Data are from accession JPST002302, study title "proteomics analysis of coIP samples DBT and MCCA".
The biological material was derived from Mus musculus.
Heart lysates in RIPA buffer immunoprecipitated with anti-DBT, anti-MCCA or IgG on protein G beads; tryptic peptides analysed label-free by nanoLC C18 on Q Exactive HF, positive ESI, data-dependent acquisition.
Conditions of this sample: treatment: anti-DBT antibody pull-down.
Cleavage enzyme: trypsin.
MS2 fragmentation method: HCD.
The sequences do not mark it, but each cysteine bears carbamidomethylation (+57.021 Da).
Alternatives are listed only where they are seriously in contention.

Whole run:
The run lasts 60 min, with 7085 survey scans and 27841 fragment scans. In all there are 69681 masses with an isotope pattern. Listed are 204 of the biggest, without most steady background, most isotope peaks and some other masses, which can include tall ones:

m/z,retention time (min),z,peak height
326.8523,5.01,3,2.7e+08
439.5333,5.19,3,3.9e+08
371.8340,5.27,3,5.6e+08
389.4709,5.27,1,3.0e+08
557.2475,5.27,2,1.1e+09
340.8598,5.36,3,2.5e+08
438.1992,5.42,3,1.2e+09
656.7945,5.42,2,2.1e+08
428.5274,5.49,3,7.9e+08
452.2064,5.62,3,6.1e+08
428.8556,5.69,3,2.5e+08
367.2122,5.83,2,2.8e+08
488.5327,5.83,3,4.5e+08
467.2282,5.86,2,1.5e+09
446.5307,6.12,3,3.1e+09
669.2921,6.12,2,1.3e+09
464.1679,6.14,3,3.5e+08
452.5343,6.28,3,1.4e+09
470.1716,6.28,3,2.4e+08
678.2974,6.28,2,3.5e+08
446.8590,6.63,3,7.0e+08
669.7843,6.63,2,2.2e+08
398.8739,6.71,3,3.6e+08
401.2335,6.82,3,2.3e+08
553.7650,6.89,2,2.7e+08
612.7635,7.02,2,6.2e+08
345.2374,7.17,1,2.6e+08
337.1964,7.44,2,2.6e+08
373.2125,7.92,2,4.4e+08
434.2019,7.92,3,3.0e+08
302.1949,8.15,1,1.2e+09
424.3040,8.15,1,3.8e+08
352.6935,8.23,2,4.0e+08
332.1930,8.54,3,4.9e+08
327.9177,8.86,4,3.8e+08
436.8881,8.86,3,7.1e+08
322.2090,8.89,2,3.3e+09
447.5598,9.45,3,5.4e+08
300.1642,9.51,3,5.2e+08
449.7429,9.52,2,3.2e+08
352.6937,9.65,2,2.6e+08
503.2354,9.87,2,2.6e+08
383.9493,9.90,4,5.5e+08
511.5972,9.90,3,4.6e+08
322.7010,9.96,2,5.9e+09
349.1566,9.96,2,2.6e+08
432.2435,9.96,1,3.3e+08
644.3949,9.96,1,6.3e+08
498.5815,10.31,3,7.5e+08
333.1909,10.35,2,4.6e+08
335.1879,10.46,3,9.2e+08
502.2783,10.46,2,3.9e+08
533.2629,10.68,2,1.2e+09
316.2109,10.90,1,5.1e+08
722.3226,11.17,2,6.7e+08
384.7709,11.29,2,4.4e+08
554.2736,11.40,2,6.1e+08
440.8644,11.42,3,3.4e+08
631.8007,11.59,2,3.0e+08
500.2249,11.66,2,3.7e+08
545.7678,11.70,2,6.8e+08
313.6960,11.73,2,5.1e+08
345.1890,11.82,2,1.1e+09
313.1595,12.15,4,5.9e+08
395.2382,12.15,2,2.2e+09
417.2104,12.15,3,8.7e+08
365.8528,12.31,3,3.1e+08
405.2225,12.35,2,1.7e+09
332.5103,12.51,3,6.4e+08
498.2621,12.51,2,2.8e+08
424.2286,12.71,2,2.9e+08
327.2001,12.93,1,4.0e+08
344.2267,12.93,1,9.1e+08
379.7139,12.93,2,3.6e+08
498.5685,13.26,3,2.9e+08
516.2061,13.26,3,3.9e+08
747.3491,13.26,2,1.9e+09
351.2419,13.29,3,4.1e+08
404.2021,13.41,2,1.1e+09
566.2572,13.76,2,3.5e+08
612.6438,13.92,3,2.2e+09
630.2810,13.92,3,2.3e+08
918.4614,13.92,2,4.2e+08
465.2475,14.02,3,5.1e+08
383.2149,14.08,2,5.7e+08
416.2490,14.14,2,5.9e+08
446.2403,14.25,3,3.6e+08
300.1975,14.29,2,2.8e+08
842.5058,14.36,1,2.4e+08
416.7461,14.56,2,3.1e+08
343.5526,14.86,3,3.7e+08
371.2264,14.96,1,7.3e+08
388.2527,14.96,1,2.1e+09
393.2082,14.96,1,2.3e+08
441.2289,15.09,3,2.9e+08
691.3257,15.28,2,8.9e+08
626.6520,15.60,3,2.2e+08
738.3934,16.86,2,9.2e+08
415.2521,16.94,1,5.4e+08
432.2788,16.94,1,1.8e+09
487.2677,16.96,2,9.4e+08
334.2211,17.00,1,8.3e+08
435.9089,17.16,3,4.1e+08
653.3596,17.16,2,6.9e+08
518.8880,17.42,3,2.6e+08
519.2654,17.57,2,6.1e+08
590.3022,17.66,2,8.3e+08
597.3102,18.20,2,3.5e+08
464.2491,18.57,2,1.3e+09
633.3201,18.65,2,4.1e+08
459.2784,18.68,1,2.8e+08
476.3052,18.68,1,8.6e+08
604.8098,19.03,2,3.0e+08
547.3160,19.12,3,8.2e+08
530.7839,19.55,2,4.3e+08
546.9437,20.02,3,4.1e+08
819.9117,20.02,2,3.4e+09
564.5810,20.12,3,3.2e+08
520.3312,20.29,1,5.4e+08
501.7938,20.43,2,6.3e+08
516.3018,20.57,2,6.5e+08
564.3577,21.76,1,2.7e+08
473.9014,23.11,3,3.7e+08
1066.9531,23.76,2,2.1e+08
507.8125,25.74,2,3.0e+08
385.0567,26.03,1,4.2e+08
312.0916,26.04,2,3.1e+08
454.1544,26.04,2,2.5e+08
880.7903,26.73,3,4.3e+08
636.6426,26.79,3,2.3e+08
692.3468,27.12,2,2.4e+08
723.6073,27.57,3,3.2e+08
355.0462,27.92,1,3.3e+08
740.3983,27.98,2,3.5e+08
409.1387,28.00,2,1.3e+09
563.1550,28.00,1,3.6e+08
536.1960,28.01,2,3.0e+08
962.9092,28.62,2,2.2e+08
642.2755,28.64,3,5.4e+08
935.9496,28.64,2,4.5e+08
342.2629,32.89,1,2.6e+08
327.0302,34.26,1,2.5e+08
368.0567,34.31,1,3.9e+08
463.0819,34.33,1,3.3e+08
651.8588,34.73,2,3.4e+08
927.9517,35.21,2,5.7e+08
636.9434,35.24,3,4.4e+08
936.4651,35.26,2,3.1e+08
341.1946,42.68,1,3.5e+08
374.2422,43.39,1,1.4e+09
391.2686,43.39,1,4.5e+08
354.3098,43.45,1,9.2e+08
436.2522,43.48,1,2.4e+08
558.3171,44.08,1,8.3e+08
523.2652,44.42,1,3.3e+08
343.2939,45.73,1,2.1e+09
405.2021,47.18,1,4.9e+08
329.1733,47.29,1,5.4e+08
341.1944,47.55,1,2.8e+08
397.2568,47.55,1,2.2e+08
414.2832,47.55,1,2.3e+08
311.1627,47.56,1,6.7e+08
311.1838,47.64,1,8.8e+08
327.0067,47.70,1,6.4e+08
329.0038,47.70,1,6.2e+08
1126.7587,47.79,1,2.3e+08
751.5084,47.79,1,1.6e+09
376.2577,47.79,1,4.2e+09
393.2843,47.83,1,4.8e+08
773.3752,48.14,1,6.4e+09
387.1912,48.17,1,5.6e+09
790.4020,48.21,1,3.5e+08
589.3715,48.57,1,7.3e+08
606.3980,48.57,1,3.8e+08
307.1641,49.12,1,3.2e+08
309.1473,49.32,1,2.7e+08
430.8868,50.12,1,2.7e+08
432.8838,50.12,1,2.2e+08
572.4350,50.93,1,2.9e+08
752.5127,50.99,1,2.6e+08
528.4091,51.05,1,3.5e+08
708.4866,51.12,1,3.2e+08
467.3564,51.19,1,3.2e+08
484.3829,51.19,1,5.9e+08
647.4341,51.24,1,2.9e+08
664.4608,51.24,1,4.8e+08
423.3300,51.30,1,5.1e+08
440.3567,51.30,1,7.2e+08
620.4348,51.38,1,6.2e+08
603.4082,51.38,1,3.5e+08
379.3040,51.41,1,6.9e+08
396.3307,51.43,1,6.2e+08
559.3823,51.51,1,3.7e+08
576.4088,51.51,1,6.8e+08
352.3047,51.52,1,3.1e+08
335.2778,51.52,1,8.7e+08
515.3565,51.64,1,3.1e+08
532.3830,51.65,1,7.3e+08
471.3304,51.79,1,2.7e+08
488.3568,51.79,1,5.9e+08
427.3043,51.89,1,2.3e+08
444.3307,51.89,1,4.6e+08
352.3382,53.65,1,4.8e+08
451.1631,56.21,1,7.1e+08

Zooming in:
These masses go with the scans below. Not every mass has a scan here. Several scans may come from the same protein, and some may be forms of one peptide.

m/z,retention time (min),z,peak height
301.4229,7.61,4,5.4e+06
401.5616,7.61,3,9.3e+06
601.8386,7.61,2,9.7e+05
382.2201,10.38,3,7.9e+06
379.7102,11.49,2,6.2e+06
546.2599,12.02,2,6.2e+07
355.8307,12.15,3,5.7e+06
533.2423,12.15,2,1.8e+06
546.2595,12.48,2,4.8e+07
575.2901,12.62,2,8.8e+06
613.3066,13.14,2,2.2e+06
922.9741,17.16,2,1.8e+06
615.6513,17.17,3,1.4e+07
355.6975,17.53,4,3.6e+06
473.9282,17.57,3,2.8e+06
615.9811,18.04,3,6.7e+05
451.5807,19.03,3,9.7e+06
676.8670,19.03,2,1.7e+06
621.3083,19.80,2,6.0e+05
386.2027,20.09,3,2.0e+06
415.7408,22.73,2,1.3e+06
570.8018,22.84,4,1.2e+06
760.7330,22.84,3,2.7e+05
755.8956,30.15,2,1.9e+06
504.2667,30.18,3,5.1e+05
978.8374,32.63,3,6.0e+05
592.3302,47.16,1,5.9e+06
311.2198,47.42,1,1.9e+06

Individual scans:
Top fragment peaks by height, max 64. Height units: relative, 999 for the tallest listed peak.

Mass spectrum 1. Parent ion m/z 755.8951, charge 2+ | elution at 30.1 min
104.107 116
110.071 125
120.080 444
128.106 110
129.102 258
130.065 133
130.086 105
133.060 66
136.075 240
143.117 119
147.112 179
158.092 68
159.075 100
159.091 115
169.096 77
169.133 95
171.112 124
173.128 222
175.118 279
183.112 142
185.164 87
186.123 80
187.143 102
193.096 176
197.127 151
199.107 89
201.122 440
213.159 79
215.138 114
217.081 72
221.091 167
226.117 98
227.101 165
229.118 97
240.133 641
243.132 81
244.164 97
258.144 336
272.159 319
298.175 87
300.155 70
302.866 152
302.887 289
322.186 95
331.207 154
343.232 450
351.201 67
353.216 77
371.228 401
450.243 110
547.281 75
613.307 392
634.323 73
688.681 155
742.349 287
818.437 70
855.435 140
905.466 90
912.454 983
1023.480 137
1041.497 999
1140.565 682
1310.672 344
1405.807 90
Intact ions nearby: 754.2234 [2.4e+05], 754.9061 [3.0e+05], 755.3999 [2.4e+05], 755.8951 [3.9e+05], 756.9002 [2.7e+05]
Assignments:
120.08	immonium F
136.08	immonium Y
143.12	GL-CO internal
158.09	y1-NH3
159.08	TG internal
171.11	GL internal
173.13	a2
175.12	y1
183.11	b2-H2O
185.16	LV-CO internal
201.12	b2
213.16	LV internal
215.14	LE-CO internal
229.12	VE internal
240.13	b3-H2O
243.13	LE internal
258.14	b3
272.16	TGL internal
300.16	EGL internal
322.19	y2
343.23	a4
353.22	b4-H2O
371.23	b4
450.24	y3
613.31	y4
742.35	y5
855.44	y6
912.45	y7
1023.48	y8-H2O
1041.50	y8
1140.57	y9
1310.67	y11
Proposed peptide: VTGLVEGLEYQFR (99%)
Source protein: Titin (Ttn, A2ASS6)

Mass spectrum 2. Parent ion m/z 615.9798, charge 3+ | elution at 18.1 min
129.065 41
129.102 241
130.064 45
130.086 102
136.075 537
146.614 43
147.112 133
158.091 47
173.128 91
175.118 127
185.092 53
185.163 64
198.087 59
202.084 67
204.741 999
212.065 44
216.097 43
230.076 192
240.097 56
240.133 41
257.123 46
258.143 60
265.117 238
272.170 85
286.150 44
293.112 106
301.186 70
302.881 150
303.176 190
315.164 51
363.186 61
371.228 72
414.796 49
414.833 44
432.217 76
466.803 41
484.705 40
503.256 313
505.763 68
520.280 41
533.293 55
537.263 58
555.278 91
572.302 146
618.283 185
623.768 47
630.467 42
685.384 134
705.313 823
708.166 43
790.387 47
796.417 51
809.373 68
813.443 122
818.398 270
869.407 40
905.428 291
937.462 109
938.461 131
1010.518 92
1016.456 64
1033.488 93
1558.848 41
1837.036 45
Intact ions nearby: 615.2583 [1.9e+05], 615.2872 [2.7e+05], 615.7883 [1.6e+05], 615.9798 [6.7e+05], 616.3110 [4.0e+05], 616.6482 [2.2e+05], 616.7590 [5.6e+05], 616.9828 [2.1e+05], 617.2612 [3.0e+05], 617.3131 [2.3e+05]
Assignments:
158.09	y1-NH3
175.12	y1
198.09	QS-H2O internal
216.10	QS internal
240.13	b2-H2O
257.12	QQ internal
258.14	b2
286.15	y2-NH3
303.18	y2
315.16	ISN internal
371.23	b3
432.22	y3
503.26	y4
505.76	b9-H2O(2+)
555.28	b5-NH3
572.30	b5
618.28	y5
685.38	b6
705.31	y6
796.42	b7-NH3
813.44	b7
818.40	y7
905.43	y8
1010.52	b9-H2O
1016.46	y9-NH3
1033.49	y9
Proposed peptide: KQ[Deamidated]ISNLQQSISDAEQR (95%)
Source protein: Keratin, type II cytoskeletal 1 (KRT1, P04264, Homo sapiens) (or a close relative), a common contaminant

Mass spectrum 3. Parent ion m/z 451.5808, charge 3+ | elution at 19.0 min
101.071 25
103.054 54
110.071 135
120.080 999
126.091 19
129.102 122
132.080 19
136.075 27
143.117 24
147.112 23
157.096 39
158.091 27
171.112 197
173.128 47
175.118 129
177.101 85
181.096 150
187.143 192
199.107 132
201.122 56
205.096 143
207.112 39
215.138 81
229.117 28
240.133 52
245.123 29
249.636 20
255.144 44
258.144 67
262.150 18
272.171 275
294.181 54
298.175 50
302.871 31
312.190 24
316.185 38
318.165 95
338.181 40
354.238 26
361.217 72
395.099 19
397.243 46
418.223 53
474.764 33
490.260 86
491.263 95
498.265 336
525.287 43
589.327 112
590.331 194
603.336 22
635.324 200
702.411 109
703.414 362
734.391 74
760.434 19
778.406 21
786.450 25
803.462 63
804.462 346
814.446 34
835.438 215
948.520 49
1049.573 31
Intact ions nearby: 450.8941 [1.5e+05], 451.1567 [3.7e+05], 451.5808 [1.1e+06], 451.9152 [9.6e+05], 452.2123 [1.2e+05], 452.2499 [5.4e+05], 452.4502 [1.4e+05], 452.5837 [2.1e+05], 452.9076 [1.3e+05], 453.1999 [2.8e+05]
Assignments:
110.07	immonium H
120.08	immonium F
129.10	GV-CO internal
157.10	GV internal
158.09	y1-NH3
173.13	VT-CO internal
175.12	y1
177.10	a2
187.14	TI-CO internal
201.12	VT internal
205.10	b2
215.14	TI internal
240.13	GVT-H2O internal
249.64	y4(2+)
255.14	y2-NH3
258.14	GVT internal
272.17	y2
298.18	TIT-H2O internal
316.19	TIT internal
318.17	y5(2+)
338.18	TVH internal
418.22	y7(2+)
474.76	y8(2+)
498.27	y4
525.29	y9(2+)
603.34	y11(2+)
635.32	y5
734.39	y6
835.44	y7
948.52	y8
1049.57	y9
Proposed peptide: FGVTITVHPEPR (99%)
Source protein: Titin (Ttn, A2ASS6)

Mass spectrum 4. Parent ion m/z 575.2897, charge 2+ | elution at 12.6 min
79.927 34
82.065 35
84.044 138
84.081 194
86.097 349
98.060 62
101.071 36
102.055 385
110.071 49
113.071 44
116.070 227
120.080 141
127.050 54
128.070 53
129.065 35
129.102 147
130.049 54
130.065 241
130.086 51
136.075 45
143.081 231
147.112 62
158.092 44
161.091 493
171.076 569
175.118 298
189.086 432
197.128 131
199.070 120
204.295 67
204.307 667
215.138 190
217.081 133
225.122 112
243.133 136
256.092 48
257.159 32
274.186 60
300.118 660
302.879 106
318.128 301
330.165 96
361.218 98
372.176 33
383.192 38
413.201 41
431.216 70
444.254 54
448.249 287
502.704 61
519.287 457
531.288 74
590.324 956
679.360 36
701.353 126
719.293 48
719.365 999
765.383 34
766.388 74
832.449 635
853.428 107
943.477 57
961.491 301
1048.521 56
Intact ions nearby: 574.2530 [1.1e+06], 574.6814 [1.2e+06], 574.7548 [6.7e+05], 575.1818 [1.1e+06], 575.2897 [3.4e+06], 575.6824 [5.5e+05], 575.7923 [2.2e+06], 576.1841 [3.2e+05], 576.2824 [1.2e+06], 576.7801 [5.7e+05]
Assignments:
84.04	immonium E-H2O
86.10	immonium L/I
102.06	immonium E
143.08	AA internal
158.09	y1-NH3
161.09	a2
171.08	b2-H2O
175.12	y1
189.09	b2
199.07	SE-H2O internal
215.14	EL-CO internal
217.08	SE internal
225.12	EL-H2O internal
243.13	EL internal
257.16	y2-NH3
274.19	y2
300.12	b3-H2O
318.13	b3
330.17	SEL internal
361.22	y3
372.18	ELE internal
413.20	b4-H2O
431.22	b4
448.25	y4
519.29	y5
590.32	y6
701.35	y7-H2O
719.37	y7
832.45	y8
943.48	y9-H2O
961.49	y9
1048.52	y10
Proposed peptide: TSELEAASSVR (99%)
Source protein: Titin (Ttn, A2ASS6)

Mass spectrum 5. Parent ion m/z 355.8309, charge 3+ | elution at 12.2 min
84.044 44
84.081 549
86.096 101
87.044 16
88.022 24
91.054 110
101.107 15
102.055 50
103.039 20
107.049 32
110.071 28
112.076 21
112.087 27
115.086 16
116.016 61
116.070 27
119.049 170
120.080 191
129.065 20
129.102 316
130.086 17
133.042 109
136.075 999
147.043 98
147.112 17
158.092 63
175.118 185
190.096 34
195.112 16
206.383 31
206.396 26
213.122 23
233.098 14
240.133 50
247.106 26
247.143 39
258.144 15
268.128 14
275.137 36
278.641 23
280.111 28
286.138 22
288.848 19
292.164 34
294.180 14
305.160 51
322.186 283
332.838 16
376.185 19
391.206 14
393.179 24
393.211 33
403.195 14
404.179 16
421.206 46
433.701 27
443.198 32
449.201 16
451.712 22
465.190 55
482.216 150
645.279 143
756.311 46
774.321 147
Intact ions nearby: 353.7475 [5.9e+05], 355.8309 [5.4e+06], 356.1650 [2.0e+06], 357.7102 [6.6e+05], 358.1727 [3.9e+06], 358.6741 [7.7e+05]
Assignments:
84.04	immonium E-H2O
84.08	immonium K-NH3
101.11	immonium K
102.06	immonium E
112.09	immonium R-NH3
120.08	immonium F
133.04	immonium C(cam)
136.08	immonium Y
158.09	y1-NH3
175.12	y1
233.10	y3-NH3(2+)
240.13	KE-H2O internal
258.14	KE internal
275.14	b2-NH3
292.16	b2
305.16	y2-NH3
322.19	y2
393.21	a3
403.20	b3-H2O
404.18	b3-NH3
421.21	b3
443.20	y6-NH3(2+)
451.71	y6(2+)
465.19	y3-NH3
482.22	y3
645.28	y4
756.31	y5-H2O
774.32	y5
Proposed peptide: YKEYCFR (99%)
Source protein: Titin (Ttn, A2ASS6)

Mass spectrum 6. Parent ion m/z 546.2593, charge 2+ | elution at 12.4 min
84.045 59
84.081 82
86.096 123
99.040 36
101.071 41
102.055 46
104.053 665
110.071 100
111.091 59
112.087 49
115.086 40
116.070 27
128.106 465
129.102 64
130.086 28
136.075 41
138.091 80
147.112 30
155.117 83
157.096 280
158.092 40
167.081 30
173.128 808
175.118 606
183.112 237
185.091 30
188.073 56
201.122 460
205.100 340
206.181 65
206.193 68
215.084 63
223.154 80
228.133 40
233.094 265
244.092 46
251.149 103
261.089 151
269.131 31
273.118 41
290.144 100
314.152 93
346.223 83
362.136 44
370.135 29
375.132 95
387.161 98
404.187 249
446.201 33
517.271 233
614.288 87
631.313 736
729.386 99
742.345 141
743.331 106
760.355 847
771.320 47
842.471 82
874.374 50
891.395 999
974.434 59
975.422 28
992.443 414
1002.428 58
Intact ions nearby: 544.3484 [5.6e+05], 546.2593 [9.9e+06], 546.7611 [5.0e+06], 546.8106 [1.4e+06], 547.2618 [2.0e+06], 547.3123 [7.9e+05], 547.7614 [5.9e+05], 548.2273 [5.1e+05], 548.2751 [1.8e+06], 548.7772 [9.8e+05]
Assignments:
86.10	immonium L/I
104.05	immonium M
112.09	immonium R-NH3
158.09	y1-NH3
173.13	a2
175.12	y1
183.11	b2-H2O
201.12	b2
205.10	TM-CO internal
215.08	TM-H2O internal
228.13	NL internal
233.09	TM internal
244.09	Q[Deamidated]N internal
261.09	MQ[Deamidated] internal
273.12	y2-NH3
290.14	y2
314.15	b3-H2O
362.14	TMQ[Deamidated] internal
375.13	MQ[Deamidated]N internal
387.16	y3-NH3
404.19	y3
446.20	y7(2+)
517.27	y4
614.29	y5-NH3
631.31	y5
743.33	y6-NH3
760.36	y6
874.37	y7-NH3
891.40	y7
974.43	y8-H2O
975.42	y8-NH3
992.44	y8
Proposed peptide: VTMQ[Deamidated]NLNN[Deamidated]R (99%)
Source protein: Keratin, type I cytoskeletal 28 (Krt28, A6BLY7) (or a close relative), a common contaminant

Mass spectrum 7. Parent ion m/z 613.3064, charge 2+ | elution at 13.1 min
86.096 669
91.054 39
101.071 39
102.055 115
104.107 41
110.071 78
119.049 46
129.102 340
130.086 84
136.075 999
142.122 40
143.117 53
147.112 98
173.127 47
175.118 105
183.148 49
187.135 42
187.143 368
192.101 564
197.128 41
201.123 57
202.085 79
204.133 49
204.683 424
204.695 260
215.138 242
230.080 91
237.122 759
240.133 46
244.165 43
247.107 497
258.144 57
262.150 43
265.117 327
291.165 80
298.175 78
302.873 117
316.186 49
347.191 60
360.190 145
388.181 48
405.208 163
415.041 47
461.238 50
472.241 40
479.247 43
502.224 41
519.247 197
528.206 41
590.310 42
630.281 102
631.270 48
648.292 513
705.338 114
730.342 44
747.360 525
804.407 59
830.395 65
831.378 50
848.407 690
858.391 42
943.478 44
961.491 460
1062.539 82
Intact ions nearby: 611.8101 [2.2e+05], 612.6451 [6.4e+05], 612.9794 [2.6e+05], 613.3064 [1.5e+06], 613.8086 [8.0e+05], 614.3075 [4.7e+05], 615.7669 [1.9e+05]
Assignments:
86.10	immonium L/I
102.06	immonium E
129.10	y1-H2O
130.09	y1-NH3
136.08	immonium Y
147.11	y1
173.13	TV-CO internal
187.14	TL-CO internal
197.13	TL-H2O internal
201.12	TV internal
204.13	y2
215.14	TL internal
237.12	a2
247.11	b2-H2O
265.12	b2
291.17	y3
298.18	TLT-H2O internal
316.19	TLT internal
360.19	b3-H2O
388.18	y4-NH3
405.21	y4
461.24	b4-H2O
472.24	y9-H2O(2+)
479.25	b4
502.22	y5-NH3
519.25	y5
630.28	y6-H2O
631.27	y6-NH3
648.29	y6
747.36	y7
830.40	y8-H2O
831.38	y8-NH3
848.41	y8
943.48	y9-H2O
961.49	y9
1062.54	y10
Proposed peptide: YTLTVENNSGK (99%)
Source protein: Titin (Ttn, A2ASS6)

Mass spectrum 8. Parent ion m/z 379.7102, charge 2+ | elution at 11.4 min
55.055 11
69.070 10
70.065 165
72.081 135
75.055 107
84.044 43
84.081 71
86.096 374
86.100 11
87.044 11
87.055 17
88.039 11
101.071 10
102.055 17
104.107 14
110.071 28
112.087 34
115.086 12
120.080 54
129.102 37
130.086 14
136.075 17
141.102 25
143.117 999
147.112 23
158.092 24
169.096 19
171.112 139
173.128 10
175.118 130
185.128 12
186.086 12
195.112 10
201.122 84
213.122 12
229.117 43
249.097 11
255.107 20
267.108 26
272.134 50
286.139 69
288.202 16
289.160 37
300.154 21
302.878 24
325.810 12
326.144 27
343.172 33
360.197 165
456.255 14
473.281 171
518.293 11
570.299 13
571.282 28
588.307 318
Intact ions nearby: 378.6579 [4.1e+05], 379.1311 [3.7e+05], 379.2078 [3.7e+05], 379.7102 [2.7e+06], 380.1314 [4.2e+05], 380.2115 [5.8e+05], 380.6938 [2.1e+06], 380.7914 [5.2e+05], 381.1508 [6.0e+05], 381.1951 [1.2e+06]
Assignments:
86.10	immonium L/I
87.06	immonium N
88.04	immonium D
112.09	immonium R-NH3
143.12	a2
158.09	y1-NH3
171.11	b2
175.12	y1
185.13	LA internal
186.09	AN internal
201.12	ID-CO internal
229.12	ID internal
272.13	y2-NH3
286.14	b3
289.16	y2
300.15	DLA internal
343.17	y3-NH3
360.20	y3
456.26	y4-NH3
473.28	y4
570.30	y5-H2O
571.28	y5-NH3
588.31	y5
Proposed peptide: GIDLANR (99%)
Source protein: Titin (Ttn, A2ASS6)

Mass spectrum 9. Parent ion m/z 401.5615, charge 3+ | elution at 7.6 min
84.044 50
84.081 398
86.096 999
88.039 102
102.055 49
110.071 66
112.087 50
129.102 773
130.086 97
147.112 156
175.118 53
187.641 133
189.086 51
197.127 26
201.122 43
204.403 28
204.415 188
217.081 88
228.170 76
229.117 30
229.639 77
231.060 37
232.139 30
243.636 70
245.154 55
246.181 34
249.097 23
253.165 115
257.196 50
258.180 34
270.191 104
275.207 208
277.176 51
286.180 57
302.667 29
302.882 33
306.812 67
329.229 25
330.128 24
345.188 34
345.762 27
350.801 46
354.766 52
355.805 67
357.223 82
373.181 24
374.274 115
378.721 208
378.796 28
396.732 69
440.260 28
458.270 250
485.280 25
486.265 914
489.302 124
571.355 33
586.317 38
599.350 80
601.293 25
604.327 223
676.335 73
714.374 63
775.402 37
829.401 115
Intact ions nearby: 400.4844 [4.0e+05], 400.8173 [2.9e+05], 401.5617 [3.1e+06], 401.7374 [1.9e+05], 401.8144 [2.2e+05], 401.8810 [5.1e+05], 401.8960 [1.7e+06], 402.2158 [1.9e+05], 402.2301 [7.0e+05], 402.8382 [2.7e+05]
Assignments:
84.04	immonium E-H2O
84.08	immonium K-NH3
86.10	immonium L/I
88.04	immonium D
102.06	immonium E
112.09	immonium R-NH3
129.10	y1-H2O
130.09	y1-NH3
147.11	y1
187.64	y3(2+)
189.09	SE-CO internal
201.12	ID-CO internal
217.08	SE internal
228.17	VK internal
229.12	ID internal
231.06	DN[Deamidated] internal
243.64	b4(2+)
245.15	y4(2+)
253.17	b2-NH3
257.20	y2-H2O
258.18	y2-NH3
270.19	b2
275.21	y2
302.67	y5(2+)
329.23	a3
330.13	DN[Deamidated]V internal
357.22	b3
373.18	RSE internal
374.27	y3
458.27	a4
486.27	b4
489.30	y4
571.36	a5
586.32	y5-H2O
599.35	b5
604.33	y5
714.37	b6
829.40	b7
Proposed peptide: LRSEIDN[Deamidated]VKK (99%)
Source protein: Keratin, type II cytoskeletal 1 (KRT1, P04264, Homo sapiens) (or a close relative), a common contaminant

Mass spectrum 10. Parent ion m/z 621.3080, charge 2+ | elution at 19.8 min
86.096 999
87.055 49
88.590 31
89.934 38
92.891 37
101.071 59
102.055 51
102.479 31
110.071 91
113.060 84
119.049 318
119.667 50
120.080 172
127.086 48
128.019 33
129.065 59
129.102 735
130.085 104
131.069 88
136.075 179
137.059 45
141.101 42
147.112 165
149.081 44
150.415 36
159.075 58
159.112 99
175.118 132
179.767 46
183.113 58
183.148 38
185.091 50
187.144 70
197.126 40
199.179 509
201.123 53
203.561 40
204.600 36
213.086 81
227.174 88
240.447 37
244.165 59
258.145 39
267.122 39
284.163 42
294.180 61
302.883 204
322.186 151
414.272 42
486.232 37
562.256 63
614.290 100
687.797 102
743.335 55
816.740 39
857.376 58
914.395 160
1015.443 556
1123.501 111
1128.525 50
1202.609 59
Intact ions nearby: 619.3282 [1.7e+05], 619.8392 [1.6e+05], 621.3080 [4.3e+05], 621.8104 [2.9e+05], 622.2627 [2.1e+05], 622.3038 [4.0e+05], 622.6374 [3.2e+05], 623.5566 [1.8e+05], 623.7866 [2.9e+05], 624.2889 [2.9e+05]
Assignments:
86.10	immonium L/I
87.06	immonium N
102.06	immonium E
120.08	immonium F
136.08	immonium Y
159.08	TG internal
175.12	y1
199.18	a2
227.17	b2
322.19	y2
614.29	y4
743.34	y5
857.38	y6
914.40	y7
1015.44	y8
1128.53	y9
Proposed peptide: LITGNEYQ[Deamidated]FR (98%)
Source protein: Titin (Ttn, A2ASS6)

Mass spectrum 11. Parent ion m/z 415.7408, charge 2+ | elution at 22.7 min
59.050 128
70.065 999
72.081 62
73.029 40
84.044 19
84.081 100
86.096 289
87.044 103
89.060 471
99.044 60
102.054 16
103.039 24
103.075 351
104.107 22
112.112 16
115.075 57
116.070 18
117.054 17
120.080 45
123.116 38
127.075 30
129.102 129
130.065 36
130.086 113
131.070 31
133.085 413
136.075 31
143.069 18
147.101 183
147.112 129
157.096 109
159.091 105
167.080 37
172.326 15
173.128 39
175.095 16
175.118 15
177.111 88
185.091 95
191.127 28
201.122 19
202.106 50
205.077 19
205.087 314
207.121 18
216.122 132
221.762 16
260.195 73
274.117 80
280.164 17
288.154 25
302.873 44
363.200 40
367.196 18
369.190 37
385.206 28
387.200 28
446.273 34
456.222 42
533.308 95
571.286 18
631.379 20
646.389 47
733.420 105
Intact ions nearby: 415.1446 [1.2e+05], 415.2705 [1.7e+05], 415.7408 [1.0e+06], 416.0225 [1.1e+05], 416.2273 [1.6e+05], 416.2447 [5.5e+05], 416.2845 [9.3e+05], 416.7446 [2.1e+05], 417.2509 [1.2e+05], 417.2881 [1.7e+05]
Assignments:
70.07	immonium P
84.08	immonium K-NH3
86.10	immonium L/I
129.10	y1-H2O
130.09	y1-NH3
147.11	y1
157.10	a2
159.09	immonium W
167.08	b2-H2O
185.09	b2
260.20	y2
280.16	b3-H2O
288.15	SIS internal
367.20	b4-H2O
369.19	ISW-H2O internal
385.21	b4
387.20	ISW internal
446.27	y3
533.31	y4
571.29	b5
646.39	y5
733.42	y6
Proposed peptide: PSISWLK (99%)
Source protein: Titin (Ttn, A2ASS6) (or a close relative)

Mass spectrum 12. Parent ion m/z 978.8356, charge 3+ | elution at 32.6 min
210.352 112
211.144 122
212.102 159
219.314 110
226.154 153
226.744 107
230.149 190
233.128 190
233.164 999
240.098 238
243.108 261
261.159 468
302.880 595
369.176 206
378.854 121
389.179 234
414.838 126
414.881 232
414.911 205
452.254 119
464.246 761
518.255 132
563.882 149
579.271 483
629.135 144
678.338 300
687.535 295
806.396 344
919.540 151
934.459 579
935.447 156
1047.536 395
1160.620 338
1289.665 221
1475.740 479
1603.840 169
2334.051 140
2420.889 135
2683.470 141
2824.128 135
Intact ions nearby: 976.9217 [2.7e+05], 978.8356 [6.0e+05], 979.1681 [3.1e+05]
Assignments:
230.15	TK internal
233.16	a2
261.16	b2
464.25	y4
518.26	b4
579.27	y5
678.34	y6
806.40	y7
934.46	y8
1047.54	y9
1160.62	y10
1289.67	y11
1475.74	y12
1603.84	y13
Proposed peptide: FLEQQN[Deamidated]QVLQTKWELLQQVDTSTR as its M+1 isotope (70%) / FLEQQ[Deamidated]NQVLQTKWELLQQVDTSTR as its M+1 isotope (15%)
Source protein: Keratin, type II cytoskeletal 1 (KRT1, P04264, Homo sapiens) (or a close relative), a common contaminant

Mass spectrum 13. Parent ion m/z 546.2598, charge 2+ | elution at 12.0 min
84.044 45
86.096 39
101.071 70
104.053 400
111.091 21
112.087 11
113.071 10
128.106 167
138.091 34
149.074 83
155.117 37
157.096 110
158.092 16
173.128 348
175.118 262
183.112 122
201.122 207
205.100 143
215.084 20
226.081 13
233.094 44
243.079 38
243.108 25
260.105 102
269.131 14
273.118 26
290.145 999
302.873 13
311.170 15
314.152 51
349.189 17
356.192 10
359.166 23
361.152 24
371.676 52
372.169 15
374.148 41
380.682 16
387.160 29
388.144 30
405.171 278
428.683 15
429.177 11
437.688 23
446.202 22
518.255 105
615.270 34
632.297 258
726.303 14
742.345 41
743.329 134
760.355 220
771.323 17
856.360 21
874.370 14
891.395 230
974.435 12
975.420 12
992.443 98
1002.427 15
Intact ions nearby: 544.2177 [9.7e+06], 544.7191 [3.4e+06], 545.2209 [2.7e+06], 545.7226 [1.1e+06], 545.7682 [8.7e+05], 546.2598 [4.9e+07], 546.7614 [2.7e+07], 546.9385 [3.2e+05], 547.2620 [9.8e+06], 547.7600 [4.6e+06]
The same precursor as scan 6 and at about the same time. A modification may sit on another residue here, which would move the fragments between the two sites. The peaks in common include scan 6's b2, y1, y2, y6, y7, y7(2+) and y8.
Assignments:
84.04	immonium Q-NH3
86.10	immonium L/I
101.07	immonium Q
104.05	immonium M
112.09	immonium R-NH3
158.09	y1-NH3
173.13	a2
175.12	y1
183.11	b2-H2O
201.12	b2
205.10	TM-CO internal
215.08	TM-H2O internal
233.09	TM internal
243.11	QN internal
260.11	MQ internal
273.12	y2-NH3
290.15	y2
314.15	b3-H2O
356.19	QNL internal
361.15	TMQ internal
372.17	y6-NH3(2+)
374.15	MQN internal
380.68	y6(2+)
387.16	y3-H2O
388.14	y3-NH3
405.17	y3
437.69	y7-NH3(2+)
446.20	y7(2+)
518.26	y4
615.27	y5-NH3
632.30	y5
743.33	y6-NH3
760.36	y6
874.37	y7-NH3
891.40	y7
974.44	y8-H2O
975.42	y8-NH3
992.44	y8
Proposed peptide: VTMQNLN[Deamidated]N[Deamidated]R (99%)
Source protein: Keratin, type I cytoskeletal 28 (Krt28, A6BLY7) (or a close relative), a common contaminant

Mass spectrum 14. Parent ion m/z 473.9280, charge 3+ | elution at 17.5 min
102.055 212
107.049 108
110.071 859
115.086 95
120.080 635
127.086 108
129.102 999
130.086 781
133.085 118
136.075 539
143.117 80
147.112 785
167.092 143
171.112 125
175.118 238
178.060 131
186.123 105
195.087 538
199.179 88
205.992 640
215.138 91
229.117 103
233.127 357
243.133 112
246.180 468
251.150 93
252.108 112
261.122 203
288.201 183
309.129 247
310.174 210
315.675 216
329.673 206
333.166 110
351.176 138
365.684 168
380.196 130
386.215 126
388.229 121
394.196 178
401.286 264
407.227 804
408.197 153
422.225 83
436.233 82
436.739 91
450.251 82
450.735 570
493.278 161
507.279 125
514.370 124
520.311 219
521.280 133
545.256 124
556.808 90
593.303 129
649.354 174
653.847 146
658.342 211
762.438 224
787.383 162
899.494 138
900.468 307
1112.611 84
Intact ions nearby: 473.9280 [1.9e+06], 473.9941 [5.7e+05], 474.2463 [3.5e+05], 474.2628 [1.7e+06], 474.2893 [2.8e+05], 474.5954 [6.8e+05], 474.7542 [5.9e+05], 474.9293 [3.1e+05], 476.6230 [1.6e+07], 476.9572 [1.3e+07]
Assignments:
102.06	immonium E
110.07	immonium H
129.10	y1-H2O
130.09	y1-NH3
136.08	immonium Y
143.12	a2
147.11	y1
167.09	GH-CO internal
171.11	b2
195.09	GH internal
215.14	LE-CO internal
233.13	PY-CO internal
243.13	LE internal
251.15	HL internal
252.11	HN internal
261.12	PY internal
309.13	GHN internal
310.17	y2
329.67	b6(2+)
351.18	HNV internal
386.22	b7(2+)
407.23	y3
408.20	GHNV internal
436.23	y11(3+)
450.25	y7(2+)
450.74	b8(2+)
493.28	HLEL internal
507.28	b9(2+)
520.31	y4
521.28	b5
556.81	y9(2+)
649.35	y5
653.85	y11(2+)
658.34	b6
762.44	y6
899.49	y7
900.47	b8
1112.61	y9
Proposed peptide: IGHNVHLELPYK (99%)
Source protein: Titin (Ttn, A2ASS6)

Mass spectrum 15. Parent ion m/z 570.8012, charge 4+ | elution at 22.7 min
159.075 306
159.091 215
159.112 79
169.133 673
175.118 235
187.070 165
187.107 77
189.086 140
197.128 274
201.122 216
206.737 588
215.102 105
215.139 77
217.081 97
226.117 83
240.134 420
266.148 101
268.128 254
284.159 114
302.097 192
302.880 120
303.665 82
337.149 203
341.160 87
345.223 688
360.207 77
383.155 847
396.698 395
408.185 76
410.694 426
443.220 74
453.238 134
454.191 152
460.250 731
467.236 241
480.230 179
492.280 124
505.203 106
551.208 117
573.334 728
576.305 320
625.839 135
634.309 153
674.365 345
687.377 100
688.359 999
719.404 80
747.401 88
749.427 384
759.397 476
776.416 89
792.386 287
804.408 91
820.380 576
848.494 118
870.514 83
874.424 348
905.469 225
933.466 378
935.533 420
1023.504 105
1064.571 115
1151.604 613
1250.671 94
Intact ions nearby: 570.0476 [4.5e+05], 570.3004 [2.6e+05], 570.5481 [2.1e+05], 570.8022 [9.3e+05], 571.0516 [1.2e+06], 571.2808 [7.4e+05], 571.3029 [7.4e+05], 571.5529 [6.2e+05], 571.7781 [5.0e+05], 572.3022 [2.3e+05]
Assignments:
159.08	a2
159.09	immonium W
187.07	b2
266.15	PVS-H2O internal
284.16	PVS internal
341.16	PGW internal
410.69	b7(2+)
467.24	b8(2+)
480.23	b4
492.28	y4
576.31	y10(2+)
625.84	y11(2+)
634.31	b6
674.37	y12(2+)
749.43	y6
792.39	a7
820.38	b7
848.49	y7
905.47	a8
933.47	b8
935.53	y8
1064.57	y9
1151.60	y10
1250.67	y11
Proposed peptide: DAHRPGWLPVSESVTRPTFK (99%)
Source protein: Titin (Ttn, A2ASS6)

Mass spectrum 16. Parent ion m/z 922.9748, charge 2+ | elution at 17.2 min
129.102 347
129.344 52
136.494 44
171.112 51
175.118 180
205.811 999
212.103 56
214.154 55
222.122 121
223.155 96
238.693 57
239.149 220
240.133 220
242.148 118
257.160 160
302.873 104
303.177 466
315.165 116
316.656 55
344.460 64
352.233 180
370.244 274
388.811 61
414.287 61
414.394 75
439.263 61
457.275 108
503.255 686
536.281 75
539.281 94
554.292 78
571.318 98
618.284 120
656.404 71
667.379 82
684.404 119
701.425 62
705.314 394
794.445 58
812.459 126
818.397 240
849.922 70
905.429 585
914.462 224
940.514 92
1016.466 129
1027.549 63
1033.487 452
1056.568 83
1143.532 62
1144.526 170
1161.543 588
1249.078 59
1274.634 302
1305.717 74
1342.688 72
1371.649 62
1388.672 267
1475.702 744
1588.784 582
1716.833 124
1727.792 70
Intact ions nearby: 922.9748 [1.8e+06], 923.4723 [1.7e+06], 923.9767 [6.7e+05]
Compared with scan 2, the neutral mass is about 0.98 Da lighter. Recurring here: that scan's y1, y2, y4, y5, y6, y7, y8 and y9. Shifted by that mass: that scan's b2 to 257.16, b3 to 370.24, b5 to 571.32, b6 to 684.40, b7 to 812.46.
Assignments:
175.12	y1
214.15	QI-CO internal
239.15	b2-H2O
240.13	b2-NH3
242.15	QI internal
257.16	b2
303.18	y2
315.17	ISN internal
352.23	b3-H2O
370.24	b3
439.26	b4-H2O
457.28	b4
503.26	y4
554.29	b5-NH3
571.32	b5
618.28	y5
656.40	a6
667.38	b6-NH3
684.40	b6
705.31	y6
794.45	b7-H2O
812.46	b7
818.40	y7
849.92	y15-H2O(2+)
905.43	y8
914.46	prec-NH3(2+)
940.51	b8
1016.47	y9-NH3
1027.55	b9
1033.49	y9
1143.53	y10-H2O
1144.53	y10-NH3
1161.54	y10
1274.63	y11
1342.69	b12
1371.65	y12-NH3
1388.67	y12
1475.70	y13
1588.78	y14
1716.83	y15
Proposed peptide: KQISNLQQSISDAEQR (99%)
Source protein: Keratin, type II cytoskeletal 1 (KRT1, P04264, Homo sapiens) (or a close relative), a common contaminant

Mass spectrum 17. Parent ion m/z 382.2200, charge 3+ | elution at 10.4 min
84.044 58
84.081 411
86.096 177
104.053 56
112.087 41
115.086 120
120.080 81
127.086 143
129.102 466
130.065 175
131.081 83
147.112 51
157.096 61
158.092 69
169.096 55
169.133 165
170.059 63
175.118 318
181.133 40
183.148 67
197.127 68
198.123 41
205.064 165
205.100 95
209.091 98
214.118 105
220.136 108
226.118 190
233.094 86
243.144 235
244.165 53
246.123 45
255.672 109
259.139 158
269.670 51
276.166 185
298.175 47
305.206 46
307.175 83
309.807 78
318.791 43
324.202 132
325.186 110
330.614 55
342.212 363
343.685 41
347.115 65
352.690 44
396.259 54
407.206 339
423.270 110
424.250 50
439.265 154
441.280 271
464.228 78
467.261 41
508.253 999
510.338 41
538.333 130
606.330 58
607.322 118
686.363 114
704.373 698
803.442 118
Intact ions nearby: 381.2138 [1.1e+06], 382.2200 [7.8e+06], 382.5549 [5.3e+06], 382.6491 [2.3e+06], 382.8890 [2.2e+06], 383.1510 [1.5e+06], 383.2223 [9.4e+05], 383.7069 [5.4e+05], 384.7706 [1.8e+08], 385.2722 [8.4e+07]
Assignments:
84.08	immonium K-NH3
104.05	immonium M
112.09	immonium R-NH3
158.09	y1-NH3
169.13	VP-CO internal
175.12	y1
197.13	VP internal
205.10	TM-CO internal
214.12	b2
233.09	TM internal
243.14	NK internal
259.14	y2-NH3
269.67	b5(2+)
276.17	y2
298.18	PVT internal
324.20	b3-H2O
325.19	b3-NH3
342.21	b3
343.69	y6-H2O(2+)
352.69	y6(2+)
407.21	y3
423.27	b4-H2O
424.25	b4-NH3
439.27	NKVP internal
441.28	b4
508.25	y4
510.34	a5
538.33	b5
607.32	y5
686.36	y6-H2O
704.37	y6
803.44	y7
Proposed peptide: VNKVPVTMTR (99%)
Source protein: Titin (Ttn, A2ASS6)

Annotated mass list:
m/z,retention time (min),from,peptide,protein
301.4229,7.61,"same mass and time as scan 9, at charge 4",LRSEIDN[Deamidated]VKK,"KRT1 of Homo sapiens (or a close relative), a contaminant"
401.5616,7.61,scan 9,LRSEIDN[Deamidated]VKK,"KRT1 of Homo sapiens (or a close relative), a contaminant"
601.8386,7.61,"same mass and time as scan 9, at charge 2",LRSEIDN[Deamidated]VKK,"KRT1 of Homo sapiens (or a close relative), a contaminant"
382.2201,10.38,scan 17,VNKVPVTMTR,Ttn
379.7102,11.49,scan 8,GIDLANR,Ttn
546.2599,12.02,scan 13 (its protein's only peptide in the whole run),VTMQNLN[Deamidated]N[Deamidated]R,"Krt28 (or a close relative), a contaminant (rests on one peptide)"
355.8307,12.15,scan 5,YKEYCFR,Ttn
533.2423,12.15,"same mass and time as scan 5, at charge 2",YKEYCFR,Ttn
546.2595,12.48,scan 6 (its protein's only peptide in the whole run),VTMQ[Deamidated]NLNN[Deamidated]R,"Krt28 (or a close relative), a contaminant (rests on one peptide)"
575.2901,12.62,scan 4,TSELEAASSVR,Ttn
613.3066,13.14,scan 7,YTLTVENNSGK,Ttn
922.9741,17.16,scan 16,KQISNLQQSISDAEQR,"KRT1 of Homo sapiens (or a close relative), a contaminant"
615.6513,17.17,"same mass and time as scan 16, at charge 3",KQISNLQQSISDAEQR,"KRT1 of Homo sapiens (or a close relative), a contaminant"
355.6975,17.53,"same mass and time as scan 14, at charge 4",IGHNVHLELPYK,Ttn
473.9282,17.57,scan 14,IGHNVHLELPYK,Ttn
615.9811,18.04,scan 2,KQ[Deamidated]ISNLQQSISDAEQR,"KRT1 of Homo sapiens (or a close relative), a contaminant"
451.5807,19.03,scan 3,FGVTITVHPEPR,Ttn
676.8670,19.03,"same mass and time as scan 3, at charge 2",FGVTITVHPEPR,Ttn
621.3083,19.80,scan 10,LITGNEYQ[Deamidated]FR,Ttn
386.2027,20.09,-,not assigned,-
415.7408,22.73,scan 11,PSISWLK,Ttn (or a close relative)
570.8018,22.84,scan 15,DAHRPGWLPVSESVTRPTFK,Ttn
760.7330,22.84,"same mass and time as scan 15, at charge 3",DAHRPGWLPVSESVTRPTFK,Ttn
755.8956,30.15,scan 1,VTGLVEGLEYQFR,Ttn
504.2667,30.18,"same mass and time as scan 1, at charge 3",VTGLVEGLEYQFR,Ttn
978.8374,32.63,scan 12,FLEQQN[Deamidated]QVLQTKWELLQQVDTSTR as its M+1 isotope (uncertain),"KRT1 of Homo sapiens (or a close relative), a contaminant"
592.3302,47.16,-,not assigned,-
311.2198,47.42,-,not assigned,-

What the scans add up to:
- Scans 1, 3, 4, 5, 7, 8, 10, 11, 14, 15 and 17: 11 peptides of Titin (Ttn, A2ASS6). These scans cover residues 29366-29377, 29382-29388, 29905-29914, 30215-30225, 30597-30603, 30691-30703, 31273-31279, 31662-31681, 31770-31779, 33497-33508 and 34291-34301 of its 35213 residues. 1 of the peptides could also come from a close relative.
- Scans 2, 9, 12 and 16: 3 peptides of Keratin, type II cytoskeletal 1 (KRT1, P04264, Homo sapiens), a common contaminant. These scans cover residues 200-223 and 408-432 of its 644 residues.